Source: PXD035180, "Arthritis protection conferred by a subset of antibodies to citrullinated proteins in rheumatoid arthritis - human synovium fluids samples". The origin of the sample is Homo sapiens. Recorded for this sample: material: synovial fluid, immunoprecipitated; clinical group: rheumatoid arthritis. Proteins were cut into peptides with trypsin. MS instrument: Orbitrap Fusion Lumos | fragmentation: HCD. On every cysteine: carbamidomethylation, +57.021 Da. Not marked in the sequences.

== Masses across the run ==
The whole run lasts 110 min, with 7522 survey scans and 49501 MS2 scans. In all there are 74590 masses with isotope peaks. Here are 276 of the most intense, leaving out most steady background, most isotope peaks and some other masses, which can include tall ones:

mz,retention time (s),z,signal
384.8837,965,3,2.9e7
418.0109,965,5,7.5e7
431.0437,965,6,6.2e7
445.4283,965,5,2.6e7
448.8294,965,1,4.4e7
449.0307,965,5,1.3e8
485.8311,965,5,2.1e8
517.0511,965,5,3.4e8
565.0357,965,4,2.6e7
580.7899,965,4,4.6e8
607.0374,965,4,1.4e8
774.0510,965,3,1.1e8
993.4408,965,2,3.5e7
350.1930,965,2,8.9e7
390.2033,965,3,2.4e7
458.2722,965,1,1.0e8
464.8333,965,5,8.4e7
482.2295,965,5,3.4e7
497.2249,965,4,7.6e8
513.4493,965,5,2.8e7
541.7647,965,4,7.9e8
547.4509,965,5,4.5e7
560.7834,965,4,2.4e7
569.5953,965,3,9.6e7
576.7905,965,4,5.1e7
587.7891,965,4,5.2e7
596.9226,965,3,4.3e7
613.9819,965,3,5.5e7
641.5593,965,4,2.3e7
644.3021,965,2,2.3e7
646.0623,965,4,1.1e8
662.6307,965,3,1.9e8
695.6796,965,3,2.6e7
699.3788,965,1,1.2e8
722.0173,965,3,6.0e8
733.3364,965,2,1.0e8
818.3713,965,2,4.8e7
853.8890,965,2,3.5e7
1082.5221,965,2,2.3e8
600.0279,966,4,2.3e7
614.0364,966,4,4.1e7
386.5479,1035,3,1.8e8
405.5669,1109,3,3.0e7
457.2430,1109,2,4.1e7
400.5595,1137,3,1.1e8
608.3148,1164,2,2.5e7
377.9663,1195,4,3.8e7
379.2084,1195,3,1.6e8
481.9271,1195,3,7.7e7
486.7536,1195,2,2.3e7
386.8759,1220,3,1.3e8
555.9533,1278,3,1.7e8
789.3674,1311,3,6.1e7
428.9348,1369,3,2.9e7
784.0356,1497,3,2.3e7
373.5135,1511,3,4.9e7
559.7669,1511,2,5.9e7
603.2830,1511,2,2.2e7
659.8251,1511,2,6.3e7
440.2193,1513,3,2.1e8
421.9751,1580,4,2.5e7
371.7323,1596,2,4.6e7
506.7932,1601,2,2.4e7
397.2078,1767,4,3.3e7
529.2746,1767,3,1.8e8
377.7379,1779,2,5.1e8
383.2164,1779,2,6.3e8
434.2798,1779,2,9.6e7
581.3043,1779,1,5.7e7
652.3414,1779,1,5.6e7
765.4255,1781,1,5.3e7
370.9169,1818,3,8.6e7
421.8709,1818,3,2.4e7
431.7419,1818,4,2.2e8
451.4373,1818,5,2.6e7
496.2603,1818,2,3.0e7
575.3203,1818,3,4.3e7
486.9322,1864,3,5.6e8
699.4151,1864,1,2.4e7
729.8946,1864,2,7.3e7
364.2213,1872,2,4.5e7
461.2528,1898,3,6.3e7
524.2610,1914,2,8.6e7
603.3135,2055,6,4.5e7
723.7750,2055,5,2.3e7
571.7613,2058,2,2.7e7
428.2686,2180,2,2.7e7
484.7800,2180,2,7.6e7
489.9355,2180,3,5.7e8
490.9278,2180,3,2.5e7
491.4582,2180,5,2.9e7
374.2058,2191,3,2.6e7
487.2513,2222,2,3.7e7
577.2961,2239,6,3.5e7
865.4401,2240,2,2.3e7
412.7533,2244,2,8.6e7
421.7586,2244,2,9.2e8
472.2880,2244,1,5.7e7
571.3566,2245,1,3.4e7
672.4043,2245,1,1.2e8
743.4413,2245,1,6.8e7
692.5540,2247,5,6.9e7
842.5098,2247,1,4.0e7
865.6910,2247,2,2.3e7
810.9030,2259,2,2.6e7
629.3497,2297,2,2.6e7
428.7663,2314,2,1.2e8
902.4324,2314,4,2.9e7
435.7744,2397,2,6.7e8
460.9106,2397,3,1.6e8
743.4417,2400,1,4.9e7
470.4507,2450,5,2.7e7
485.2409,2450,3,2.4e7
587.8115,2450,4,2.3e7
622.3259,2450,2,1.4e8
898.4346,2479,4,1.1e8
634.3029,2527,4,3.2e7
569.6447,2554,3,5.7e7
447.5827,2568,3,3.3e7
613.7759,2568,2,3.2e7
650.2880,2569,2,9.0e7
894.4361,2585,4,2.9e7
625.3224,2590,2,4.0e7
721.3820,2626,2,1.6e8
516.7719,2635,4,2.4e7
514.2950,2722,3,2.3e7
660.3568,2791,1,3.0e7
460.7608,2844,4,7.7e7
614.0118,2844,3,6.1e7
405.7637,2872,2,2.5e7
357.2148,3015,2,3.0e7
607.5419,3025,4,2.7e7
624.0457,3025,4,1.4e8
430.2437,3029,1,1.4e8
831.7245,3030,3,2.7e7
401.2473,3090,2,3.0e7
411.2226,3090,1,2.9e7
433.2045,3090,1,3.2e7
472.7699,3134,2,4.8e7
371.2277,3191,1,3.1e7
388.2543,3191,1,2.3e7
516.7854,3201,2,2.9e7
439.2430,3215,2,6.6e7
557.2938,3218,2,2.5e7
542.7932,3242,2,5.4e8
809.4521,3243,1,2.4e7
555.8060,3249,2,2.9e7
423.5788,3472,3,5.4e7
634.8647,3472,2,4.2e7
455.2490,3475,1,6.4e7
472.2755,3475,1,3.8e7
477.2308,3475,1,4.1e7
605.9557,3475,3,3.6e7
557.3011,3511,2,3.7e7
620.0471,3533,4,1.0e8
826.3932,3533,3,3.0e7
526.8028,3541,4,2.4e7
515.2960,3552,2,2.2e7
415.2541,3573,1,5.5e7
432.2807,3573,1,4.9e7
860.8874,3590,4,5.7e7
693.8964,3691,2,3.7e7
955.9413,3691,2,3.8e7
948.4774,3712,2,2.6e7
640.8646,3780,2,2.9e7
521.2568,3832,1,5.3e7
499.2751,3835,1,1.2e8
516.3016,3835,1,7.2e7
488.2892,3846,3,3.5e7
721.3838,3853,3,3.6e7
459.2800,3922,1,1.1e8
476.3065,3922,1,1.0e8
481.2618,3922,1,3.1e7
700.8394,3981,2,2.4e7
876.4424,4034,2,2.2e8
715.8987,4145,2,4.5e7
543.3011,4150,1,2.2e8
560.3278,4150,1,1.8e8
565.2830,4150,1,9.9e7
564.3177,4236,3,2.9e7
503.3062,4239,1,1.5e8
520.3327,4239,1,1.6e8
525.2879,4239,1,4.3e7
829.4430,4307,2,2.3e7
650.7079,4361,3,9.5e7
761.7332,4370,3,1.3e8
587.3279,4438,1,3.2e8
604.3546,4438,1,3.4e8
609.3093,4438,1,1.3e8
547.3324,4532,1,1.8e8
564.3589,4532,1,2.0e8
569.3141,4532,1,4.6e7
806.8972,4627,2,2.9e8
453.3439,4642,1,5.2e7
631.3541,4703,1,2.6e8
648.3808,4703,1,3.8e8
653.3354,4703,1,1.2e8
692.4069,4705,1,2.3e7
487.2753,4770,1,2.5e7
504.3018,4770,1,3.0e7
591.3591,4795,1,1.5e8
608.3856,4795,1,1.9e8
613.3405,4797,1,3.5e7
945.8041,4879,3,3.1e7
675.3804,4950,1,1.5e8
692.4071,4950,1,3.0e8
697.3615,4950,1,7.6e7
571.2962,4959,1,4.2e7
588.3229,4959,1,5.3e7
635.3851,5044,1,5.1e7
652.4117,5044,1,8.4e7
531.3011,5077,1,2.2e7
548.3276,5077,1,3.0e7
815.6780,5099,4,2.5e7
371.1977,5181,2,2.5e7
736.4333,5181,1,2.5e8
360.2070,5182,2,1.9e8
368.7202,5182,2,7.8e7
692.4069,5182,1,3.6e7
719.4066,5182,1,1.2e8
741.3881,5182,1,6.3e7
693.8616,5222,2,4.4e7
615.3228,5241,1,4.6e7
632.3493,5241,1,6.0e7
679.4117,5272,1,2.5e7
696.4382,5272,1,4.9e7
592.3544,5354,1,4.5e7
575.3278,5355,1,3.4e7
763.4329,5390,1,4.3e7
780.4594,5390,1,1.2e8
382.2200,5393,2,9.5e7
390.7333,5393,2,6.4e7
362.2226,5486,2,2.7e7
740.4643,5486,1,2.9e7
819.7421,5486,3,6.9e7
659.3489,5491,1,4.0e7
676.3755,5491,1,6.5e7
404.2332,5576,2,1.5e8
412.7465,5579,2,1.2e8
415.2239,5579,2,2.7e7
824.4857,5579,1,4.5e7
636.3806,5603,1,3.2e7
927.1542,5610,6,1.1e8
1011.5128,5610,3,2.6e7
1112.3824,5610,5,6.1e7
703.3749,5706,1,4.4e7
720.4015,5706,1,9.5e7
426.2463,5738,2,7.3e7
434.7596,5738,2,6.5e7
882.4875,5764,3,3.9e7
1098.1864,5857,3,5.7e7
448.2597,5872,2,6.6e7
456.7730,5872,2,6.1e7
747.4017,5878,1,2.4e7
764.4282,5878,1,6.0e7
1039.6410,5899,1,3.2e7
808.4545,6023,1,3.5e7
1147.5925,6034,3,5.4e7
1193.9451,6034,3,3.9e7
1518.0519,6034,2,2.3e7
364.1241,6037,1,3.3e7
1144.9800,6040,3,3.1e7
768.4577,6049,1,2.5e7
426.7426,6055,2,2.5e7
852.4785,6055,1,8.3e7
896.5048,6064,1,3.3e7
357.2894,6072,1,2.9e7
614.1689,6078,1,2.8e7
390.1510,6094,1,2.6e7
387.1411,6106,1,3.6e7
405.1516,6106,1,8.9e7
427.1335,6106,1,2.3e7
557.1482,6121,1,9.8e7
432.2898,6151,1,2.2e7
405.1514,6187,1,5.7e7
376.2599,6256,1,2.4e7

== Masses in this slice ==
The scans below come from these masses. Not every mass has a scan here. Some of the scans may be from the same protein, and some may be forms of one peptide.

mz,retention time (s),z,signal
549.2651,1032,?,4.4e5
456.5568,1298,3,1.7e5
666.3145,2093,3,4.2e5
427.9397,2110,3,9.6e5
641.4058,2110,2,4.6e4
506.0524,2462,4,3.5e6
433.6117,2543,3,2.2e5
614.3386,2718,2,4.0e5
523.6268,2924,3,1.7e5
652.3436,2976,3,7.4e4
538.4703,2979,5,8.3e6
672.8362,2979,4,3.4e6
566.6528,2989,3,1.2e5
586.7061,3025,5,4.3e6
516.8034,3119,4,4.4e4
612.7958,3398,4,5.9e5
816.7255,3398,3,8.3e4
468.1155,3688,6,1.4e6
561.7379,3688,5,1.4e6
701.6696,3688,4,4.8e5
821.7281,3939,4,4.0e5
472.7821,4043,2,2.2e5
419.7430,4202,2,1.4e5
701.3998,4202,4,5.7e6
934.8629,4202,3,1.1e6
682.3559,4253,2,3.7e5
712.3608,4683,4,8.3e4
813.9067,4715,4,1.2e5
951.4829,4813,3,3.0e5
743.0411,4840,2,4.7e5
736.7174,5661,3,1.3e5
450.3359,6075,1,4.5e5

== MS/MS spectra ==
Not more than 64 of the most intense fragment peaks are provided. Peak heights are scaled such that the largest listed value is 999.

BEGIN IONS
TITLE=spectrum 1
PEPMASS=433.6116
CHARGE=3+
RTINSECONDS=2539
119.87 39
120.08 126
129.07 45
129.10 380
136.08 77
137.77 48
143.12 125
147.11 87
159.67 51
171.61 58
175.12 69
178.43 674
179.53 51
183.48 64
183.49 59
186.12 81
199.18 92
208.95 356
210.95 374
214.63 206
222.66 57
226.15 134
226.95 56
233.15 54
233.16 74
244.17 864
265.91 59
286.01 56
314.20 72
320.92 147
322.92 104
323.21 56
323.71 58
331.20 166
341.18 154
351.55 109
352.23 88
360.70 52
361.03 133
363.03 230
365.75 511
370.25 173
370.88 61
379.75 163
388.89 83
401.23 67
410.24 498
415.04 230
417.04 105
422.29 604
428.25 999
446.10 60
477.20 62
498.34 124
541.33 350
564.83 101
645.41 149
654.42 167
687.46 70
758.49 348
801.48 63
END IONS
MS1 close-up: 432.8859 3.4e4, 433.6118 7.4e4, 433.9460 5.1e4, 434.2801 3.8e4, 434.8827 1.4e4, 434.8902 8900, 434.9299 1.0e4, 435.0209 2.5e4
Matched peaks: 147.11: y1, 244.17: y2, 331.20: y3, 428.25: y4, 214.63: y4²⁺, 541.33: y5, 654.42: y6, 801.48: y7, 129.07: b2, 370.25: b4, 498.34: b5, 645.41: b6, 323.21: b6²⁺, 758.49: b7, 379.75: b7²⁺, 129.10: y1-H2O, 226.15: y2-H2O, 410.24: y4-H2O, 120.08: b3-H2O²⁺, 352.23: b4-H2O, 314.20: b6-H2O²⁺, 186.12: int GK
Call: AGKLKFIIPSPK
Estimated confidence: 0.99
Source protein: Apolipoprotein B-100 (APOB, P04114)

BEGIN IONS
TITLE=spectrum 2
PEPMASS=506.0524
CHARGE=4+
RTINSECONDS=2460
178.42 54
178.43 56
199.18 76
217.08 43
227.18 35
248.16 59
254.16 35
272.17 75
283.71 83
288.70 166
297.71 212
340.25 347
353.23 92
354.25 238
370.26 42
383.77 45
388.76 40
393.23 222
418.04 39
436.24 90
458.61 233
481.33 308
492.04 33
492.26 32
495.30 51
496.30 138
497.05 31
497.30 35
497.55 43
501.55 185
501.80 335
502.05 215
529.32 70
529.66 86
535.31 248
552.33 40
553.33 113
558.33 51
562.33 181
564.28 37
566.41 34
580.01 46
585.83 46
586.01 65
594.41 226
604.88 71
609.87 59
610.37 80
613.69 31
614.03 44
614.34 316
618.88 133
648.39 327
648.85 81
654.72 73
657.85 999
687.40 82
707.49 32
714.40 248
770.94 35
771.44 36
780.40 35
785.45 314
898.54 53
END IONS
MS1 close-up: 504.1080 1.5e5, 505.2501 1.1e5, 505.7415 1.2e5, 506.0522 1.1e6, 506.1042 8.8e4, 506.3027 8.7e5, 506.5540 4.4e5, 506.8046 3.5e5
Matched peaks: 248.16: y2, 436.24: y4, 535.31: y5, 648.39: y6, 785.45: y7, 393.23: y7²⁺, 898.54: y8, 585.83: y11²⁺, 614.34: y12²⁺, 657.85: y13²⁺, 714.40: y14²⁺, 770.94: y15²⁺, 254.16: b2, 353.23: b3, 481.33: b4, 594.41: b5, 297.71: b5²⁺, 707.49: b6, 354.25: b6²⁺, 562.33: b11²⁺, 618.88: b12²⁺, 687.40: b13²⁺, 458.61: b13³⁺, 496.30: b14³⁺, 529.32: b15³⁺, 558.33: b16³⁺, 648.85: y13-H2O²⁺, 288.70: b5-H2O²⁺, 388.76: b7-H2O²⁺, 553.33: b11-H2O²⁺, 609.87: b12-H2O²⁺, 566.41: a5, 501.55: precursor-H2O⁴⁺, 501.80: precursor-NH3⁴⁺, 199.18: int LL-CO, 227.18: int LL, 502.05: precursor-NH3⁴⁺ iso1, 529.66: b15³⁺ iso1, 610.37: b12-H2O²⁺ iso1, 771.44: y15²⁺ iso1
Call: RPVKLLSGGNTLHLVSTTK
Estimated confidence: 0.99
Source protein: Apolipoprotein B-100 (APOB, P04114)

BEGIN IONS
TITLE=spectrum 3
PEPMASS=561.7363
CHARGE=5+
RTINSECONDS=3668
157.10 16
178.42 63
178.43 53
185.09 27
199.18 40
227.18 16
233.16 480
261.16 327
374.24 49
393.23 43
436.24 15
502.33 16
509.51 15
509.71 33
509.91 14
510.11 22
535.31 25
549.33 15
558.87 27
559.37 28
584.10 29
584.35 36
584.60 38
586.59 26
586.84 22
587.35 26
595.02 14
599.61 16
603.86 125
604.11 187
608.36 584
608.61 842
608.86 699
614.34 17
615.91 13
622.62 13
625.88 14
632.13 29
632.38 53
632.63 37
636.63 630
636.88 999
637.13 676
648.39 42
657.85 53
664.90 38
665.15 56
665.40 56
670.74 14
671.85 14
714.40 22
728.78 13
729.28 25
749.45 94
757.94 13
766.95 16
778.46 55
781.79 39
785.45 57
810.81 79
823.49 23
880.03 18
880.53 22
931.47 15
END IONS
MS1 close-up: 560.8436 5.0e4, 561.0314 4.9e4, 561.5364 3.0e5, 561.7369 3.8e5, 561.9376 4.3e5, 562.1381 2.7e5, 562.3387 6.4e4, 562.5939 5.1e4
Matched peaks: 436.24: y4, 535.31: y5, 648.39: y6, 785.45: y7, 393.23: y7²⁺, 614.34: y12²⁺, 657.85: y13²⁺, 714.40: y14²⁺, 749.45: y21³⁺, 778.46: y22³⁺, 810.81: y23³⁺, 509.51: y24⁵⁺, 261.16: b2, 374.24: b3, 233.16: a2, 509.71: y24⁵⁺ iso1, 509.91: y24⁵⁺ iso2, 510.11: y24⁵⁺ iso3
Call: FIIPSPKRPVKLLSGGNTLHLVSTTK picked at isotope +1
Estimated confidence: 0.90
Source protein: Apolipoprotein B-100 (APOB, P04114)

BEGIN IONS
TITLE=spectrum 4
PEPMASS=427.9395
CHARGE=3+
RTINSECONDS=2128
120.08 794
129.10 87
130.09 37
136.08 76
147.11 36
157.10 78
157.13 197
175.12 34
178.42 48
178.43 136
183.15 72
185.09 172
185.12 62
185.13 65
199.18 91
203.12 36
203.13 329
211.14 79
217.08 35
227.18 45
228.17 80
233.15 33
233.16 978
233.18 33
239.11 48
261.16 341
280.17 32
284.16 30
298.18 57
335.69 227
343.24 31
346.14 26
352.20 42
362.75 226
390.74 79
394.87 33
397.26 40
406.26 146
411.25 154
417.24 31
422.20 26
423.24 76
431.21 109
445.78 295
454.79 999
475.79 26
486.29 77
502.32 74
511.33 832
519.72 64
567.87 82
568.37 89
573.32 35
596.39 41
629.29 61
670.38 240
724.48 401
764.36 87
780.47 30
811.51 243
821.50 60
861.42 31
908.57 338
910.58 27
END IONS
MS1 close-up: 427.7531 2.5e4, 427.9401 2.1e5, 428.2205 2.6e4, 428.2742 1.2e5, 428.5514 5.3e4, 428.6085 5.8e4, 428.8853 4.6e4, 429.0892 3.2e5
Matched peaks: 147.11: y1, 343.24: y3, 724.48: y6, 362.75: y6²⁺, 811.51: y7, 406.26: y7²⁺, 908.57: y8, 454.79: y8²⁺, 511.33: y9²⁺, 567.87: y10²⁺, 261.16: b2, 129.10: y1-H2O, 130.09: y1-NH3, 228.17: y2-H2O, 397.26: y7-H2O²⁺, 445.78: y8-H2O²⁺, 502.32: y9-H2O²⁺, 233.16: a2, 157.10: int PS-CO, 183.15: int IP-CO, 185.09: int PS, 199.18: int II-CO, 211.14: int IP, 227.18: int II, 280.17: int IPS-H2O, 298.18: int IPS, 120.08: F immonium, 568.37: y10²⁺ iso1
Call: FIIPSPKRPVK
Estimated confidence: 0.99
Source protein: Apolipoprotein B-100 (APOB, P04114)

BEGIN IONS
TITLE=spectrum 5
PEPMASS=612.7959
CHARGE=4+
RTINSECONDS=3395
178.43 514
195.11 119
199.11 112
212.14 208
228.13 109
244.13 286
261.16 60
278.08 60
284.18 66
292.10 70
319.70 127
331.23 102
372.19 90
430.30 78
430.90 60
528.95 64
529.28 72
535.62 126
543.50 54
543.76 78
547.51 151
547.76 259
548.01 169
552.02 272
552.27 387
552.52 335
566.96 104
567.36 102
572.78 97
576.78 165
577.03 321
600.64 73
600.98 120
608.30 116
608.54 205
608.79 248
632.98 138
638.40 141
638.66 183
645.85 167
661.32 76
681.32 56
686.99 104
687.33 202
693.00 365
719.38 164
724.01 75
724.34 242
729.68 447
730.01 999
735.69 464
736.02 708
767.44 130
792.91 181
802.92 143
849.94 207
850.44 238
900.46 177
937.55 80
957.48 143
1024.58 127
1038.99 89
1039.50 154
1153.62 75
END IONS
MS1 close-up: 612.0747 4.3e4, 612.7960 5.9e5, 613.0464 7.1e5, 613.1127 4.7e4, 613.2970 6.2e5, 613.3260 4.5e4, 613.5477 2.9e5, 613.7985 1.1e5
Matched peaks: 331.23: y3, 430.30: y4, 567.36: y5, 284.18: y5²⁺, 638.40: y6, 319.70: y6²⁺, 767.44: y7, 937.55: y9, 1024.58: y10, 1153.62: y11, 645.85: y12²⁺, 430.90: y12³⁺, 719.38: y13²⁺, 792.91: y14²⁺, 528.95: y14³⁺, 849.94: y15²⁺, 566.96: y15³⁺, 900.46: y16²⁺, 600.64: y16³⁺, 957.48: y17²⁺, 638.66: y17³⁺, 1038.99: y18²⁺, 693.00: y18³⁺, 735.69: y19³⁺, 552.02: y19⁴⁺, 576.78: y20⁴⁺, 244.13: b3, 372.19: b4, 608.30: precursor-H2O⁴⁺, 608.54: precursor-NH3⁴⁺, 529.28: y14³⁺ iso1, 552.27: y19⁴⁺ iso1, 552.52: y19⁴⁺ iso2, 577.03: y20⁴⁺ iso1, 600.98: y16³⁺ iso1, 608.79: precursor-NH3⁴⁺ iso1, 736.02: y19³⁺ iso1, 850.44: y15²⁺ iso1, 1039.50: y18²⁺ iso1
Call: SGVQM(+31.99)NTNFFHESGLEAHVALK
Estimated confidence: 0.90
Source protein: Apolipoprotein B-100 (APOB, P04114)

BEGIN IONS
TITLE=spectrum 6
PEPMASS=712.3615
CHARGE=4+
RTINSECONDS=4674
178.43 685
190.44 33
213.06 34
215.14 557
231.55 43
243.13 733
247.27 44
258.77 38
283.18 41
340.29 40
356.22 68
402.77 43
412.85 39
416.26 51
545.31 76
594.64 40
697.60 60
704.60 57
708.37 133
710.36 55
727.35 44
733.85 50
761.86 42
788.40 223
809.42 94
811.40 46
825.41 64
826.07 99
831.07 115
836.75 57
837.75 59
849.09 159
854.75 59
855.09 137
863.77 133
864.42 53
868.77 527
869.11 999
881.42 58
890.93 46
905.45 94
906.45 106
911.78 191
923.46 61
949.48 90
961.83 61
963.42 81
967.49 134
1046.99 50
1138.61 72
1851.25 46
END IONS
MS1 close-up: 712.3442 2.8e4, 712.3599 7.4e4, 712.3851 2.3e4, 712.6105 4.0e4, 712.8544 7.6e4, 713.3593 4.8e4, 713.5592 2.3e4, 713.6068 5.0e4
Matched peaks: 416.26: y3, 545.31: y4, 708.37: y5, 809.42: y6, 967.49: y8, 1046.99: y18²⁺, 831.07: y21³⁺, 868.77: y22³⁺, 911.78: y23³⁺, 243.13: b2, 356.22: b3, 1138.61: b10, 890.93: b15²⁺, 949.48: y8-H2O, 215.14: a2, 869.11: y22³⁺ iso1
Call: LELELRPTGEIEQYSVSATYELQR + a sodium ion in place of a proton (+21.982 Da) (site open)
Estimated confidence: 0.40
Source protein: Apolipoprotein B-100 (APOB, P04114), if the peptide is right

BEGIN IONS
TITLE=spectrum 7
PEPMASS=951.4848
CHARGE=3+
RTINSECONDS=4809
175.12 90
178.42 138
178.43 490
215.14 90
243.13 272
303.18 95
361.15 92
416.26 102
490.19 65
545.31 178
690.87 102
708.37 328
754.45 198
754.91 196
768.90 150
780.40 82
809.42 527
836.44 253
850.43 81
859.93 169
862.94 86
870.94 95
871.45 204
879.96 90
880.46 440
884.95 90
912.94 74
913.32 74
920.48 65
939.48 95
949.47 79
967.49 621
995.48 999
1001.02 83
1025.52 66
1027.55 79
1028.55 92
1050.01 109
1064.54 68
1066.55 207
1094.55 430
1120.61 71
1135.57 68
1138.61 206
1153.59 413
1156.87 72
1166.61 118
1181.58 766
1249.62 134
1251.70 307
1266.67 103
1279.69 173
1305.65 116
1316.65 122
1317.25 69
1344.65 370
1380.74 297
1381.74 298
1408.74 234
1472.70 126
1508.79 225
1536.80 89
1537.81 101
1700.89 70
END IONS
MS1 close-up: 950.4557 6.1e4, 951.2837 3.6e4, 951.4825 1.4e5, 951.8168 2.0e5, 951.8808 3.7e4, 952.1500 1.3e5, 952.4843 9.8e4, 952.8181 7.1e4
Matched peaks: 175.12: y1, 303.18: y2, 416.26: y3, 545.31: y4, 708.37: y5, 809.42: y6, 880.46: y7, 967.49: y8, 1066.55: y9, 1181.58: y10, 1344.65: y11, 1472.70: y12, 1050.01: y18²⁺, 1305.65: y22²⁺, 243.13: b2, 754.45: b6, 1138.61: b10, 1251.70: b11, 1380.74: b12, 690.87: b12²⁺, 1508.79: b13, 754.91: b13²⁺, 836.44: b14²⁺, 949.47: y8-H2O, 1120.61: b10-H2O, 884.95: b15-H2O²⁺, 1064.54: b19-NH3²⁺, 215.14: a2, 1381.74: b12 iso1
Call: LELELRPTGEIEQYS(+27.99)VSATYELQR
Estimated confidence: 0.55
Next best: LELELRPTGEIEQYSVS(+27.99)ATYELQR (0.30)
The peaks do not settle the modification site.
Source protein: Apolipoprotein B-100 (APOB, P04114), if the peptide is right

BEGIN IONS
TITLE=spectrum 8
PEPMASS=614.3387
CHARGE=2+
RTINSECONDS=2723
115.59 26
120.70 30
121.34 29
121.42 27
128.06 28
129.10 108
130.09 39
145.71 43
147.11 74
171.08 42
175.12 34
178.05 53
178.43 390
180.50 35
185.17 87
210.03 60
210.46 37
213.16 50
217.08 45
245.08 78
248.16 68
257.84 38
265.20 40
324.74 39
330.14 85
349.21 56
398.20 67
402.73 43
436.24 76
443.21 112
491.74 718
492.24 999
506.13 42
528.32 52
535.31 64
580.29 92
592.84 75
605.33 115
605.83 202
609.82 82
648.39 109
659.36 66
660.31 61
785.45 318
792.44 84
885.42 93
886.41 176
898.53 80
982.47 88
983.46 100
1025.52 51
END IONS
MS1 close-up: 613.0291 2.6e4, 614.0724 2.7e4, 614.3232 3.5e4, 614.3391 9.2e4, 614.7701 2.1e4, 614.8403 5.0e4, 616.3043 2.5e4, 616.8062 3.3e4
Compared with scan 2, the neutral mass is about 793.52 Da lighter. The peaks in common include that scan's y2, y4, y5, y6, y7 and y8.
Matched peaks: 147.11: y1, 248.16: y2, 349.21: y3, 436.24: y4, 535.31: y5, 648.39: y6, 785.45: y7, 898.53: y8, 330.14: b4, 580.29: b6, 792.44: b8, 129.10: y1-H2O, 130.09: y1-NH3, 605.33: precursor-H2O²⁺, 605.83: precursor-NH3²⁺
Call: GGNTLHLVSTTK
Estimated confidence: 0.99
Source protein: Apolipoprotein B-100 (APOB, P04114)

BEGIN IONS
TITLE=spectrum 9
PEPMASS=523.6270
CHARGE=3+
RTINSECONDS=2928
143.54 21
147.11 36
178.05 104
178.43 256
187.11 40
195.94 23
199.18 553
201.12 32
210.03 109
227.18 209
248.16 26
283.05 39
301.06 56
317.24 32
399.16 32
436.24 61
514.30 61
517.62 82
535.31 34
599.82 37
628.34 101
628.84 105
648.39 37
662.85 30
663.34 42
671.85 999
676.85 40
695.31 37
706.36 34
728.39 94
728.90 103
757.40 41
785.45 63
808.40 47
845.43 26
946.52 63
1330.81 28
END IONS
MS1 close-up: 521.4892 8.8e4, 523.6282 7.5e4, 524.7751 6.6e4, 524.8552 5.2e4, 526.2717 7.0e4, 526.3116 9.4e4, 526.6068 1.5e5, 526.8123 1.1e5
Compared with scan 8, the neutral mass is about 341.20 Da heavier. Recurring here: scan 8's y1, y2, y4, y5, y6 and y7.
Matched peaks: 147.11: y1, 248.16: y2, 436.24: y4, 535.31: y5, 648.39: y6, 785.45: y7, 514.30: y9²⁺, 599.82: y11²⁺, 628.34: y12²⁺, 671.85: y13²⁺, 728.39: y14²⁺, 227.18: b2, 662.85: y13-H2O²⁺, 663.34: y13-NH3²⁺, 199.18: a2, 517.62: precursor-H2O³⁺, 187.11: int VS, 201.12: int LS, 628.84: y12²⁺ iso1, 728.90: y14²⁺ iso1
Call: LLSGGNT(+27.99)LHLVSTTK
Estimated confidence: 0.85
Source protein: Apolipoprotein B-100 (APOB, P04114)

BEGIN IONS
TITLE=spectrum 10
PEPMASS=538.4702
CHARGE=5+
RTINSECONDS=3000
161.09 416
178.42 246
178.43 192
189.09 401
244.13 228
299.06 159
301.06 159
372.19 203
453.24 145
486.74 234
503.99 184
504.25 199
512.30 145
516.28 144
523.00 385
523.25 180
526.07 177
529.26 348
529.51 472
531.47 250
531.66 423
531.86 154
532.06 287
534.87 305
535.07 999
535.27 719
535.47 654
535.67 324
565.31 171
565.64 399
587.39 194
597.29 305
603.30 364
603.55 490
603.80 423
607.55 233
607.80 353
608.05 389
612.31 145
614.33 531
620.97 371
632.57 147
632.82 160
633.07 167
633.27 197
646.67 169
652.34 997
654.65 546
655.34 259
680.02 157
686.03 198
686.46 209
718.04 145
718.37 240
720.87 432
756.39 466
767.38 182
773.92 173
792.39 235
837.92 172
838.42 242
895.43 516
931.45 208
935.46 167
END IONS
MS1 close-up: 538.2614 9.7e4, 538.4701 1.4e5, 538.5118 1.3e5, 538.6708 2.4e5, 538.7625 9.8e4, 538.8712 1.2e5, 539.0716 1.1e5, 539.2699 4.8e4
Matched peaks: 587.39: y6, 686.46: y7, 512.30: y10²⁺, 773.92: y15²⁺, 516.28: y15³⁺, 565.31: y16³⁺, 614.33: y17³⁺, 652.34: y18³⁺, 686.03: y19³⁺, 244.13: b3, 372.19: b4, 633.27: b6, 534.87: precursor-H2O⁵⁺, 535.07: precursor-NH3⁵⁺, 535.27: precursor-NH3⁵⁺ iso1, 535.47: precursor-NH3⁵⁺ iso2, 535.67: precursor-NH3⁵⁺ iso3
Call: SGVQM(+15.99)NTNFFHESGLEAHVALKAGK
Estimated confidence: 0.90
Source protein: Apolipoprotein B-100 (APOB, P04114)

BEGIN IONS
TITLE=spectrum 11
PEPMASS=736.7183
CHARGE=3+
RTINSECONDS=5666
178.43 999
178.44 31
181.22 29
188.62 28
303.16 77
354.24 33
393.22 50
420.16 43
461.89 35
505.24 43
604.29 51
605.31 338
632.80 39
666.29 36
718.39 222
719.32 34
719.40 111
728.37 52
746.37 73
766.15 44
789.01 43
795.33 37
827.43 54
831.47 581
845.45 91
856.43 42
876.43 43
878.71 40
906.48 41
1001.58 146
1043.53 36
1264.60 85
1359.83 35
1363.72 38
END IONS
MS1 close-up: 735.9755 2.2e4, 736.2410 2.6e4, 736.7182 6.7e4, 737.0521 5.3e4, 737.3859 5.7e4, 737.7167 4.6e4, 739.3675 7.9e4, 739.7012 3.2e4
Matched peaks: 393.22: y3, 605.31: y5, 303.16: y5²⁺, 718.39: y6, 831.47: y7, 1001.58: y9, 1363.72: y12, 746.37: b7, 845.45: b8, 1264.60: b12, 728.37: b7-H2O, 827.43: b8-H2O, 420.16: int TNM(+15.99)G
Call: PSVSVEFVTNM(+15.99)GIIIPDFAR
Estimated confidence: 0.90
Source protein: Apolipoprotein B-100 (APOB, P04114)

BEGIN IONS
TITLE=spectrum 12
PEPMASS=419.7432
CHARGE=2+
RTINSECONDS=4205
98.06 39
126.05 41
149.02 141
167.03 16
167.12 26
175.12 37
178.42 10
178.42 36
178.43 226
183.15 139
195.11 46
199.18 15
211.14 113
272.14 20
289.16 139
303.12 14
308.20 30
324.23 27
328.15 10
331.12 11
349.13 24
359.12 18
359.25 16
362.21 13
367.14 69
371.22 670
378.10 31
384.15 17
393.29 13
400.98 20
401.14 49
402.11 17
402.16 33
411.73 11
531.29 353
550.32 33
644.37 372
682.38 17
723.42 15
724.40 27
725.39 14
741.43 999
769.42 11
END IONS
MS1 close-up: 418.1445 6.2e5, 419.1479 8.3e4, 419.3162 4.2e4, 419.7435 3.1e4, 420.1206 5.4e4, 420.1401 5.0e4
Matched peaks: 175.12: y1, 289.16: y2, 531.29: y4, 644.37: y5, 741.43: y6, 371.22: y6²⁺, 195.11: b2, 308.20: b3, 550.32: b5, 272.14: y2-NH3, 723.42: y6-H2O, 724.40: y6-NH3, 362.21: y6-H2O²⁺, 167.12: a2, 183.15: int PL-CO, 211.14: int PL, 324.23: int PLI
Call: PPLIENR
Estimated confidence: 0.98
Source protein: Apolipoprotein B-100 (APOB, P04114)

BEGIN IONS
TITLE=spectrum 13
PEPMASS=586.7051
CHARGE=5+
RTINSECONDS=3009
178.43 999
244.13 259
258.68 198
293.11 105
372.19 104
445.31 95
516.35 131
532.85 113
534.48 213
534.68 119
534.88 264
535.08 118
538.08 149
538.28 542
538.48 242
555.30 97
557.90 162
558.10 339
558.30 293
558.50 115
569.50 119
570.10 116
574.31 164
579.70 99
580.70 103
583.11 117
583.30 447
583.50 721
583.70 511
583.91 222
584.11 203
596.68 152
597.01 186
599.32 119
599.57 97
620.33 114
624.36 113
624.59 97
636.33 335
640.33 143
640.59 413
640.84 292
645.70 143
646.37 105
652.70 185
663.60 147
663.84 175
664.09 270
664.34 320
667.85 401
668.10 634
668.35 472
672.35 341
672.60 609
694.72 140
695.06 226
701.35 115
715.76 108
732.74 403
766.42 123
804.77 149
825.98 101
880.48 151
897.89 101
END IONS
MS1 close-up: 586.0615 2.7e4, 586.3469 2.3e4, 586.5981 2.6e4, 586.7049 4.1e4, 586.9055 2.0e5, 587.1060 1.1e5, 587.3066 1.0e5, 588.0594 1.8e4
Relative to scan 10, this peptide measures about 241.17 Da heavier. Shared peaks include scan 10's b3 and b4. Shifted by that mass, divided by the ion's charge: that scan's y15³⁺ to 596.68 (y17³⁺ here), y16³⁺ to 645.70 (y18³⁺ here), y17³⁺ to 694.72 (y19³⁺ here), y18³⁺ to 732.74 (y20³⁺ here), y19³⁺ to 766.42 (y21³⁺ here).
Matched peaks: 445.31: y4, 516.35: y5, 258.68: y5²⁺, 532.85: y10²⁺, 825.98: y16²⁺, 596.68: y17³⁺, 645.70: y18³⁺, 694.72: y19³⁺, 732.74: y20³⁺, 766.42: y21³⁺, 538.08: y24⁵⁺, 557.90: y25⁵⁺, 244.13: b3, 372.19: b4, 897.89: b16²⁺, 583.11: precursor-H2O⁵⁺, 583.30: precursor-NH3⁵⁺, 558.10: y25⁵⁺ iso1, 558.30: y25⁵⁺ iso2, 558.50: y25⁵⁺ iso3, 583.50: precursor-NH3⁵⁺ iso1, 583.70: precursor-NH3⁵⁺ iso2, 583.91: precursor-NH3⁵⁺ iso3, 597.01: y17³⁺ iso1, 695.06: y19³⁺ iso1
Call: SGVQM(+15.99)NTNFFHESGLEAHVALKAGKLK
Estimated confidence: 0.90
Source protein: Apolipoprotein B-100 (APOB, P04114)

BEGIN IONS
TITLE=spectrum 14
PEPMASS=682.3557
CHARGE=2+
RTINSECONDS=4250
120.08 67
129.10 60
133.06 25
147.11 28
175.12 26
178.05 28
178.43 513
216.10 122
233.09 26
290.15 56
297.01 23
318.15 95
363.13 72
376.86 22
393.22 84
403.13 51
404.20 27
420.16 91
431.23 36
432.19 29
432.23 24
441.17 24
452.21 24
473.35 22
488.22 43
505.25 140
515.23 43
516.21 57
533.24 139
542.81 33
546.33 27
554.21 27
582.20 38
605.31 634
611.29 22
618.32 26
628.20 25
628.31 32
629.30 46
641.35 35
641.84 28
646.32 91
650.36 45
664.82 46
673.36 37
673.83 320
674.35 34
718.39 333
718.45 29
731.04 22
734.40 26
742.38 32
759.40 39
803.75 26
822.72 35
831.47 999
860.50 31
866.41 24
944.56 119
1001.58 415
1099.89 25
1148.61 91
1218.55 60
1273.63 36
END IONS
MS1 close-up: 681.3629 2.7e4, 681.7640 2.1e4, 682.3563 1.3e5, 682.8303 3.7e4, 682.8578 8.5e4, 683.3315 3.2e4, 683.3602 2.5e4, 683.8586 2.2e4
Against scan 11, this peptide measures about 844.44 Da lighter. Recurring here: scan 11's y3, y5, y6, y7 and y9. Moved by the same mass: scan 11's b12 to 420.16 (b4 here).
Matched peaks: 175.12: y1, 393.22: y3, 605.31: y5, 718.39: y6, 831.47: y7, 944.56: y8, 1001.58: y9, 1148.61: y10, 216.10: b2, 363.13: b3, 420.16: b4, 533.24: b5, 646.32: b6, 759.40: b7, 403.13: b4-NH3, 515.23: b5-H2O, 516.21: b5-NH3, 628.31: b6-H2O, 629.30: b6-NH3, 742.38: b7-NH3, 505.25: a5, 650.36: precursor-CH4SO²⁺, 318.15: int M(+15.99)GI, 431.23: int M(+15.99)GII, 432.19: int NM(+15.99)GI, 120.08: F immonium
Call: TNM(+15.99)GIIIPDFAR
Estimated confidence: 0.99
Source protein: Apolipoprotein B-100 (APOB, P04114)

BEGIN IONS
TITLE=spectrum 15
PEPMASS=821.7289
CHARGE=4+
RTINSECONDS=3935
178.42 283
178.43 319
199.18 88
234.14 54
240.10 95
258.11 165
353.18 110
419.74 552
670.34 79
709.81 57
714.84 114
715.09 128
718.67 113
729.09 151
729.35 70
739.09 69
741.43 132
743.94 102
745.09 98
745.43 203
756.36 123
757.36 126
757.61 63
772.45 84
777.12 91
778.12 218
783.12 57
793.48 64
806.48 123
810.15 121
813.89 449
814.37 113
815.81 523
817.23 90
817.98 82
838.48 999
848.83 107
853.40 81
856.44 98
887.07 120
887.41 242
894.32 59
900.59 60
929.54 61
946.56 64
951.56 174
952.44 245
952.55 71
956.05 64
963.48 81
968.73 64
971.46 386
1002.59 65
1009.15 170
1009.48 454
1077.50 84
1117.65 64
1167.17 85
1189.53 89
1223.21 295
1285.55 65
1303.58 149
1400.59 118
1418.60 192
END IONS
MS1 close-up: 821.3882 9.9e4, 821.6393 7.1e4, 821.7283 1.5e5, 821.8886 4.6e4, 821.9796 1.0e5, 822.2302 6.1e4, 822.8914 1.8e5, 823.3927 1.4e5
Matched peaks: 741.43: y6, 838.48: y7, 419.74: y7²⁺, 951.56: y8, 743.94: b14²⁺, 793.48: b15²⁺, 745.09: b21³⁺, 778.12: b22³⁺, 1223.21: b23²⁺, 815.81: b23³⁺, 817.23: precursor-NH3⁴⁺, 745.43: b21³⁺ iso1
Call: RPVKLLSGGNTLHLVSTTKTEVIPPLIENR picked at isotope +1
Estimated confidence: 0.60
Source protein: Apolipoprotein B-100 (APOB, P04114), if the peptide is right

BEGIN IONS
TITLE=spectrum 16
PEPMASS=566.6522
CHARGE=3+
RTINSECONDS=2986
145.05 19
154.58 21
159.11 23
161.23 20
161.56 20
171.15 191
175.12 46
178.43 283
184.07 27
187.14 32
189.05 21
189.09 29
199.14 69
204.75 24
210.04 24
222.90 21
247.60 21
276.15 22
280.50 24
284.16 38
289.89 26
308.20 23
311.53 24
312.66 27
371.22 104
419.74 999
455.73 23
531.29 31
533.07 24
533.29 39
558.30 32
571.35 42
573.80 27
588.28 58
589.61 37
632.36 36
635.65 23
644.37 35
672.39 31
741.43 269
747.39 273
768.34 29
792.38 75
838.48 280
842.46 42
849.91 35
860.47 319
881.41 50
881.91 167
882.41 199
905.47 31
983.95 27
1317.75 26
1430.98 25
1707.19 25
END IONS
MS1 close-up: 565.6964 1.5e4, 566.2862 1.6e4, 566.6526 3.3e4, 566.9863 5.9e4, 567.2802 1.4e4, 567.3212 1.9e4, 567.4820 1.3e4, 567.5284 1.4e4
Compared with scan 12, the neutral mass is about 859.46 Da heavier. The peaks in common include that scan's y1, y4, y5, y6 and y6²⁺.
Matched peaks: 175.12: y1, 531.29: y4, 644.37: y5, 741.43: y6, 371.22: y6²⁺, 838.48: y7, 419.74: y7²⁺, 189.09: b2, 747.39: b7, 860.47: b8, 842.46: b8-H2O, 632.36: b12-NH3²⁺, 308.20: int IPP
Call: STTKTEVIPPLIENR
Estimated confidence: 0.99
Source protein: Apolipoprotein B-100 (APOB, P04114)

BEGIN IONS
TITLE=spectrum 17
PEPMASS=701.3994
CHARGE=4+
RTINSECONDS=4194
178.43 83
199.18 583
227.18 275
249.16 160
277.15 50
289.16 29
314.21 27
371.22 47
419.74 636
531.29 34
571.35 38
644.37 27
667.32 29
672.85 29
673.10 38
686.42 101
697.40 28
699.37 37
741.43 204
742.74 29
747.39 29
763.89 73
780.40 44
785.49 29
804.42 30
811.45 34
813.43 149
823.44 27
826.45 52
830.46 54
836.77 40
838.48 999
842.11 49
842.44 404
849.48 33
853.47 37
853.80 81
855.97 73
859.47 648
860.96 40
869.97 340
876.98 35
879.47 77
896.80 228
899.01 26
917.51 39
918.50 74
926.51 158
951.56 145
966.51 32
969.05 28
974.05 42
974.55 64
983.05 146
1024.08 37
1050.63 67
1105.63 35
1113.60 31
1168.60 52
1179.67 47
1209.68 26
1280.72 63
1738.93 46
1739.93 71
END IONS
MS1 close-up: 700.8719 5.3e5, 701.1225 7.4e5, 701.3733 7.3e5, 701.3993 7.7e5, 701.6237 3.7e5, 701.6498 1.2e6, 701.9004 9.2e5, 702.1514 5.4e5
Compared with scan 16, the neutral mass is about 1104.63 Da heavier. Shared peaks include that scan's y4, y5, y6, y6²⁺, y7 and y7²⁺.
Matched peaks: 289.16: y2, 531.29: y4, 644.37: y5, 741.43: y6, 371.22: y6²⁺, 838.48: y7, 419.74: y7²⁺, 951.56: y8, 1050.63: y9, 1179.67: y10, 1280.72: y11, 849.48: y15²⁺, 899.01: y16²⁺, 1024.08: y18²⁺, 811.45: y22³⁺, 830.46: y23³⁺, 859.47: y24³⁺, 227.18: b2, 314.21: b3, 1105.63: b11, 876.98: b17²⁺, 926.51: b18²⁺, 983.05: b19²⁺, 917.51: b18-H2O²⁺, 974.05: b19-H2O²⁺, 974.55: b19-NH3²⁺, 199.18: a2
Call: LLSGGNTLHLVSTTKTEVIPPLIENR
Estimated confidence: 0.99
Source protein: Apolipoprotein B-100 (APOB, P04114)

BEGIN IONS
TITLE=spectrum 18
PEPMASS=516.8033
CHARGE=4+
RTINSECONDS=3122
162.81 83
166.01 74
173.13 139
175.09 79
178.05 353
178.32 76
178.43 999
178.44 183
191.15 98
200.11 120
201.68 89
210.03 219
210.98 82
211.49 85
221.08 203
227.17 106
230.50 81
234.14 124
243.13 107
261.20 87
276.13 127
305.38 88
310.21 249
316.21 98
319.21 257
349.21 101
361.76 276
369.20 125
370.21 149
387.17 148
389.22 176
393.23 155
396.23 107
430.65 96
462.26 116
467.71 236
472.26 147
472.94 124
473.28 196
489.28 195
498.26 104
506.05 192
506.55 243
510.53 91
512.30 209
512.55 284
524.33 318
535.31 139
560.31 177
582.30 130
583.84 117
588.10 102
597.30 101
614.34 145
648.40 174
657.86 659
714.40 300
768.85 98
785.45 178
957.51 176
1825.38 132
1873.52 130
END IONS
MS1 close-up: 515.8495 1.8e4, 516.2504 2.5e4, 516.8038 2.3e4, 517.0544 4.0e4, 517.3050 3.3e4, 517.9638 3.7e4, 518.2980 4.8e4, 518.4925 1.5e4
Compared with scan 2, this peptide measures about 43.00 Da heavier. The peaks in common include scan 2's y5, y6, y7, y7²⁺, y12²⁺, y13²⁺ and y14²⁺. Shifted by that mass, divided by the ion's charge: that scan's b3 to 396.23, b4 to 524.33, b5²⁺ to 319.21, b11²⁺ to 583.84, b13³⁺ to 472.94.
Matched peaks: 349.21: y3, 535.31: y5, 648.40: y6, 785.45: y7, 393.23: y7²⁺, 614.34: y12²⁺, 657.86: y13²⁺, 714.40: y14²⁺, 200.11: b1, 396.23: b3, 524.33: b4, 319.21: b5²⁺, 583.84: b11²⁺, 472.94: b13³⁺, 310.21: b5-H2O²⁺, 512.30: precursor-H2O⁴⁺, 512.55: precursor-NH3⁴⁺, 473.28: b13³⁺ iso1
Call: (+43.01)-RPVKLLSGGNTLHLVSTTK
Estimated confidence: 0.80
Source protein: Apolipoprotein B-100 (APOB, P04114), if the peptide is right

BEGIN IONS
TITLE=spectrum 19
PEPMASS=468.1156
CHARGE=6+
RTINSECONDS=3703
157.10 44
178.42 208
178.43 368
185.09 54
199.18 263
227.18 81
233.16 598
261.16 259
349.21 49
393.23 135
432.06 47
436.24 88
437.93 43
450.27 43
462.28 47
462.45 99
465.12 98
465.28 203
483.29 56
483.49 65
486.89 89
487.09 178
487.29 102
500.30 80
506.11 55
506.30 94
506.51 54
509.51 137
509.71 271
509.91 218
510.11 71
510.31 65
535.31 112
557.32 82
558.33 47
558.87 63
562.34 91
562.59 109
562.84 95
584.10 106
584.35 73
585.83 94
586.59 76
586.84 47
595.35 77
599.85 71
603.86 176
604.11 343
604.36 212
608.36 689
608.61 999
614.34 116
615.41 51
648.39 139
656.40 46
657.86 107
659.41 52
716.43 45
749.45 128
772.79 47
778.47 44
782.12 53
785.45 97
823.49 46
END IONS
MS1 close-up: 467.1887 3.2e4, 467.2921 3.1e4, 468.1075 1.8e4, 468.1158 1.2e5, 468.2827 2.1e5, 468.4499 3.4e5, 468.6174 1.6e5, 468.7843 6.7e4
Compared with scan 2, the neutral mass is about 782.47 Da heavier. Shared peaks include that scan's y4, y5, y6, y7, y7²⁺, y11²⁺, y12²⁺ and y13²⁺.
Matched peaks: 349.21: y3, 436.24: y4, 535.31: y5, 648.39: y6, 785.45: y7, 393.23: y7²⁺, 500.30: y9²⁺, 557.32: y10²⁺, 585.83: y11²⁺, 614.34: y12²⁺, 657.86: y13²⁺, 749.45: y21³⁺, 778.47: y22³⁺, 261.16: b2, 558.33: b5, 510.31: b9-NH3²⁺, 233.16: a2, 465.12: precursor-H2O⁶⁺, 465.28: precursor-NH3⁶⁺
Call: FIIPSPKRPVKLLSGGNTLHLVSTTK
Estimated confidence: 0.99
Source protein: Apolipoprotein B-100 (APOB, P04114)

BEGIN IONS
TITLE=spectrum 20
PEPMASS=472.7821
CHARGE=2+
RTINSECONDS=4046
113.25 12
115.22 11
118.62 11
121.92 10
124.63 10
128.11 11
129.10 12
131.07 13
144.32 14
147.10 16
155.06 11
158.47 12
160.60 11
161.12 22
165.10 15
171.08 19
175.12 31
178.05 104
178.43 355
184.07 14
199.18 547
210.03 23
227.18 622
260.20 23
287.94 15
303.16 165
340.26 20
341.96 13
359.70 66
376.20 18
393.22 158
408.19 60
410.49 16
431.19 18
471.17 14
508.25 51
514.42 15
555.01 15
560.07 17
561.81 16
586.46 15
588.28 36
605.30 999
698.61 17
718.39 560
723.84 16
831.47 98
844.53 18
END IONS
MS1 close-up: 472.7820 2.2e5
Relative to scan 14, the neutral mass is about 419.15 Da lighter. Shared peaks include that scan's y1, y3, y5, y6 and y7. Shifted by that mass: that scan's b6 to 227.18 (b2 here), b7 to 340.26 (b3 here).
Matched peaks: 175.12: y1, 393.22: y3, 508.25: y4, 605.30: y5, 303.16: y5²⁺, 718.39: y6, 359.70: y6²⁺, 831.47: y7, 227.18: b2, 340.26: b3, 376.20: y3-NH3, 588.28: y5-NH3, 199.18: a2, 431.19: int PDFA
Call: IIIPDFAR
Estimated confidence: 0.99
Source protein: Apolipoprotein B-100 (APOB, P04114)

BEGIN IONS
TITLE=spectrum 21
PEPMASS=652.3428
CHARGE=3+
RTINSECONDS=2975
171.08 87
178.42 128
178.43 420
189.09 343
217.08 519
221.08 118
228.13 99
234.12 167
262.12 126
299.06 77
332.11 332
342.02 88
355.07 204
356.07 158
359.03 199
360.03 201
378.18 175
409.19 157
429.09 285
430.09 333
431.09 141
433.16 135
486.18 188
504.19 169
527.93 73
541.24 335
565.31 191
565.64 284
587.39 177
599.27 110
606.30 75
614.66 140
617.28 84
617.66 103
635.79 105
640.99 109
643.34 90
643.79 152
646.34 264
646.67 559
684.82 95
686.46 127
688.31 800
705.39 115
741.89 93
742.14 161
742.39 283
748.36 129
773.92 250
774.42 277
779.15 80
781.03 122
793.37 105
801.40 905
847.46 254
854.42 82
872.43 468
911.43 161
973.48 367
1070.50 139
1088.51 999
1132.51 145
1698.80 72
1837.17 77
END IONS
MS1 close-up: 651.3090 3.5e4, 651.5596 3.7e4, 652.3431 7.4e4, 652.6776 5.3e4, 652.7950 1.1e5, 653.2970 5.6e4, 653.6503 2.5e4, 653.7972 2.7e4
Compared with scan 10, the neutral mass is about 733.31 Da lighter. The peaks in common include scan 10's y6, y7, y15²⁺ and y16³⁺.
Matched peaks: 587.39: y6, 686.46: y7, 705.39: y14²⁺, 773.92: y15²⁺, 847.46: y16²⁺, 565.31: y16³⁺, 262.12: b2, 409.19: b3, 1132.51: b10, 684.82: b12²⁺, 234.12: a2, 646.34: precursor-H2O³⁺, 646.67: precursor-NH3³⁺, 565.64: y16³⁺ iso1, 774.42: y15²⁺ iso1
Call: NFFHESGLEAHVALKAGK
Estimated confidence: 0.85
Source protein: Apolipoprotein B-100 (APOB, P04114)

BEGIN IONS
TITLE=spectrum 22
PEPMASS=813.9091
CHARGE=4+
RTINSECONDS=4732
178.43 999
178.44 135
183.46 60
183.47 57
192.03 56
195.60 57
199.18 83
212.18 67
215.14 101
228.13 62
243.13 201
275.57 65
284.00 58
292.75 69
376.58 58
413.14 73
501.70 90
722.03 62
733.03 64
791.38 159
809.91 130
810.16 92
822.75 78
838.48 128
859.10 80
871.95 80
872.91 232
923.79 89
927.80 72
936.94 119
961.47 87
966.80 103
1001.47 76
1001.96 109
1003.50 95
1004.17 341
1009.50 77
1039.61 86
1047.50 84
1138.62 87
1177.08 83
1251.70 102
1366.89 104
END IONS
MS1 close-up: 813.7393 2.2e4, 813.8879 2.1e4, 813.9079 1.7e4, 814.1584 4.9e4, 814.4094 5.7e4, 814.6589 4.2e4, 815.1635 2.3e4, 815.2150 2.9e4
Matched peaks: 791.38: y13²⁺, 872.91: y14²⁺, 936.94: y15²⁺, 1001.47: y16²⁺, 1004.17: y25³⁺, 243.13: b2, 1138.62: b10, 1251.70: b11, 215.14: a2, 1001.96: y16²⁺ iso1
Call: LELELRPTGEIEQYS(+27.99)VSATYELQREDR
Estimated confidence: 0.15
Next best: LELELRPTGEIEQYSVS(+27.99)ATYELQREDR (0.15); LELELRPTGEIEQYSVSAT(+27.99)YELQREDR (0.05)
The peaks do not settle the modification site.
Source protein: Apolipoprotein B-100 (APOB, P04114), if the peptide is right

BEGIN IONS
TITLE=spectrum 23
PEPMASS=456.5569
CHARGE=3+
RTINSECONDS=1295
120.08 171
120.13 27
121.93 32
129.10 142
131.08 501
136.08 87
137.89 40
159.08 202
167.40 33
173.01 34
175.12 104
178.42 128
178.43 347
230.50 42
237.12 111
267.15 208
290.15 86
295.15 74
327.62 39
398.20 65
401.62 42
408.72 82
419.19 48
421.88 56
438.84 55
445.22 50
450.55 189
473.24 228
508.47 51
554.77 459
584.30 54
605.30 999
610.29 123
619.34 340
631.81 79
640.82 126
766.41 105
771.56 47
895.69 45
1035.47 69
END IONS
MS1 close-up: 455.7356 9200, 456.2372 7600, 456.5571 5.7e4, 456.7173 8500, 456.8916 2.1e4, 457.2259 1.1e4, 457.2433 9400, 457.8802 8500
Matched peaks: 175.12: y1, 290.15: y2, 419.19: y3, 408.72: y6²⁺, 473.24: y7²⁺, 554.77: y8²⁺, 605.30: y9²⁺, 640.82: y10²⁺, 159.08: b2, 631.81: y10-H2O²⁺, 131.08: a2, 450.55: precursor-H2O³⁺, 136.08: Y immonium
Call: SATYELQREDR
Estimated confidence: 0.99
Source protein: Apolipoprotein B-100 (APOB, P04114)

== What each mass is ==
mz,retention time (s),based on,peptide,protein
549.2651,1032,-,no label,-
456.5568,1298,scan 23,SATYELQREDR,APOB
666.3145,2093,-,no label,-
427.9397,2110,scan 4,FIIPSPKRPVK,APOB
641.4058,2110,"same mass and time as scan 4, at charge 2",FIIPSPKRPVK,APOB
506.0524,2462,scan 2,RPVKLLSGGNTLHLVSTTK,APOB
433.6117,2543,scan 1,AGKLKFIIPSPK,APOB
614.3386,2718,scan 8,GGNTLHLVSTTK,APOB
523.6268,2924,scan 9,LLSGGNT(+27.99)LHLVSTTK,APOB
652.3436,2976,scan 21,NFFHESGLEAHVALKAGK,APOB
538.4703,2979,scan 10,SGVQM(+15.99)NTNFFHESGLEAHVALKAGK,APOB
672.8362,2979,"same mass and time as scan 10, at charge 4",SGVQM(+15.99)NTNFFHESGLEAHVALKAGK,APOB
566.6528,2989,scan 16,STTKTEVIPPLIENR,APOB
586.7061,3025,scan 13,SGVQM(+15.99)NTNFFHESGLEAHVALKAGKLK,APOB
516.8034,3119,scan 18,(+43.01)-RPVKLLSGGNTLHLVSTTK (uncertain),"APOB, if the peptide is right"
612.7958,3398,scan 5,SGVQM(+31.99)NTNFFHESGLEAHVALK,APOB
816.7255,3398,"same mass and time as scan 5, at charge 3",SGVQM(+31.99)NTNFFHESGLEAHVALK,APOB
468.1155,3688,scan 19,FIIPSPKRPVKLLSGGNTLHLVSTTK,APOB
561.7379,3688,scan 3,FIIPSPKRPVKLLSGGNTLHLVSTTK picked at isotope +1,APOB
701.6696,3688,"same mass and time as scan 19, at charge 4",FIIPSPKRPVKLLSGGNTLHLVSTTK,APOB
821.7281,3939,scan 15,RPVKLLSGGNTLHLVSTTKTEVIPPLIENR picked at isotope +1 (uncertain),"APOB, if the peptide is right"
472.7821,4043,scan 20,IIIPDFAR,APOB
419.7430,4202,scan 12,PPLIENR,APOB
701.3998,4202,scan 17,LLSGGNTLHLVSTTKTEVIPPLIENR,APOB
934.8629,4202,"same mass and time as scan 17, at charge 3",LLSGGNTLHLVSTTKTEVIPPLIENR,APOB
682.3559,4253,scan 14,TNM(+15.99)GIIIPDFAR,APOB
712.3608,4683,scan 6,LELELRPTGEIEQYSVSATYELQR with a sodium ion in place of a proton (+21.982 Da) (unlocalised) (only a guess),"APOB, if the peptide is right"
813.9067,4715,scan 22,LELELRPTGEIEQYS(+27.99)VSATYELQREDR (only a guess),"APOB, if the peptide is right"
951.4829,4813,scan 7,LELELRPTGEIEQYS(+27.99)VSATYELQR (uncertain),"APOB, if the peptide is right"
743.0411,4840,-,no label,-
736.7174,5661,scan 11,PSVSVEFVTNM(+15.99)GIIIPDFAR,APOB
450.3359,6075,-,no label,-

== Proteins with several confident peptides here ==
- Scans 1, 2, 3, 4, 5, 8, 9, 10, 11, 12, 13, 14, 16, 17, 19, 20, 21 and 23: 17 peptides of Apolipoprotein B-100 (APOB, P04114). These scans cover residues 877-960 and 1017-1027 of its 4563 residues. Scans 6, 7, 15, 18 and 22 may belong here too.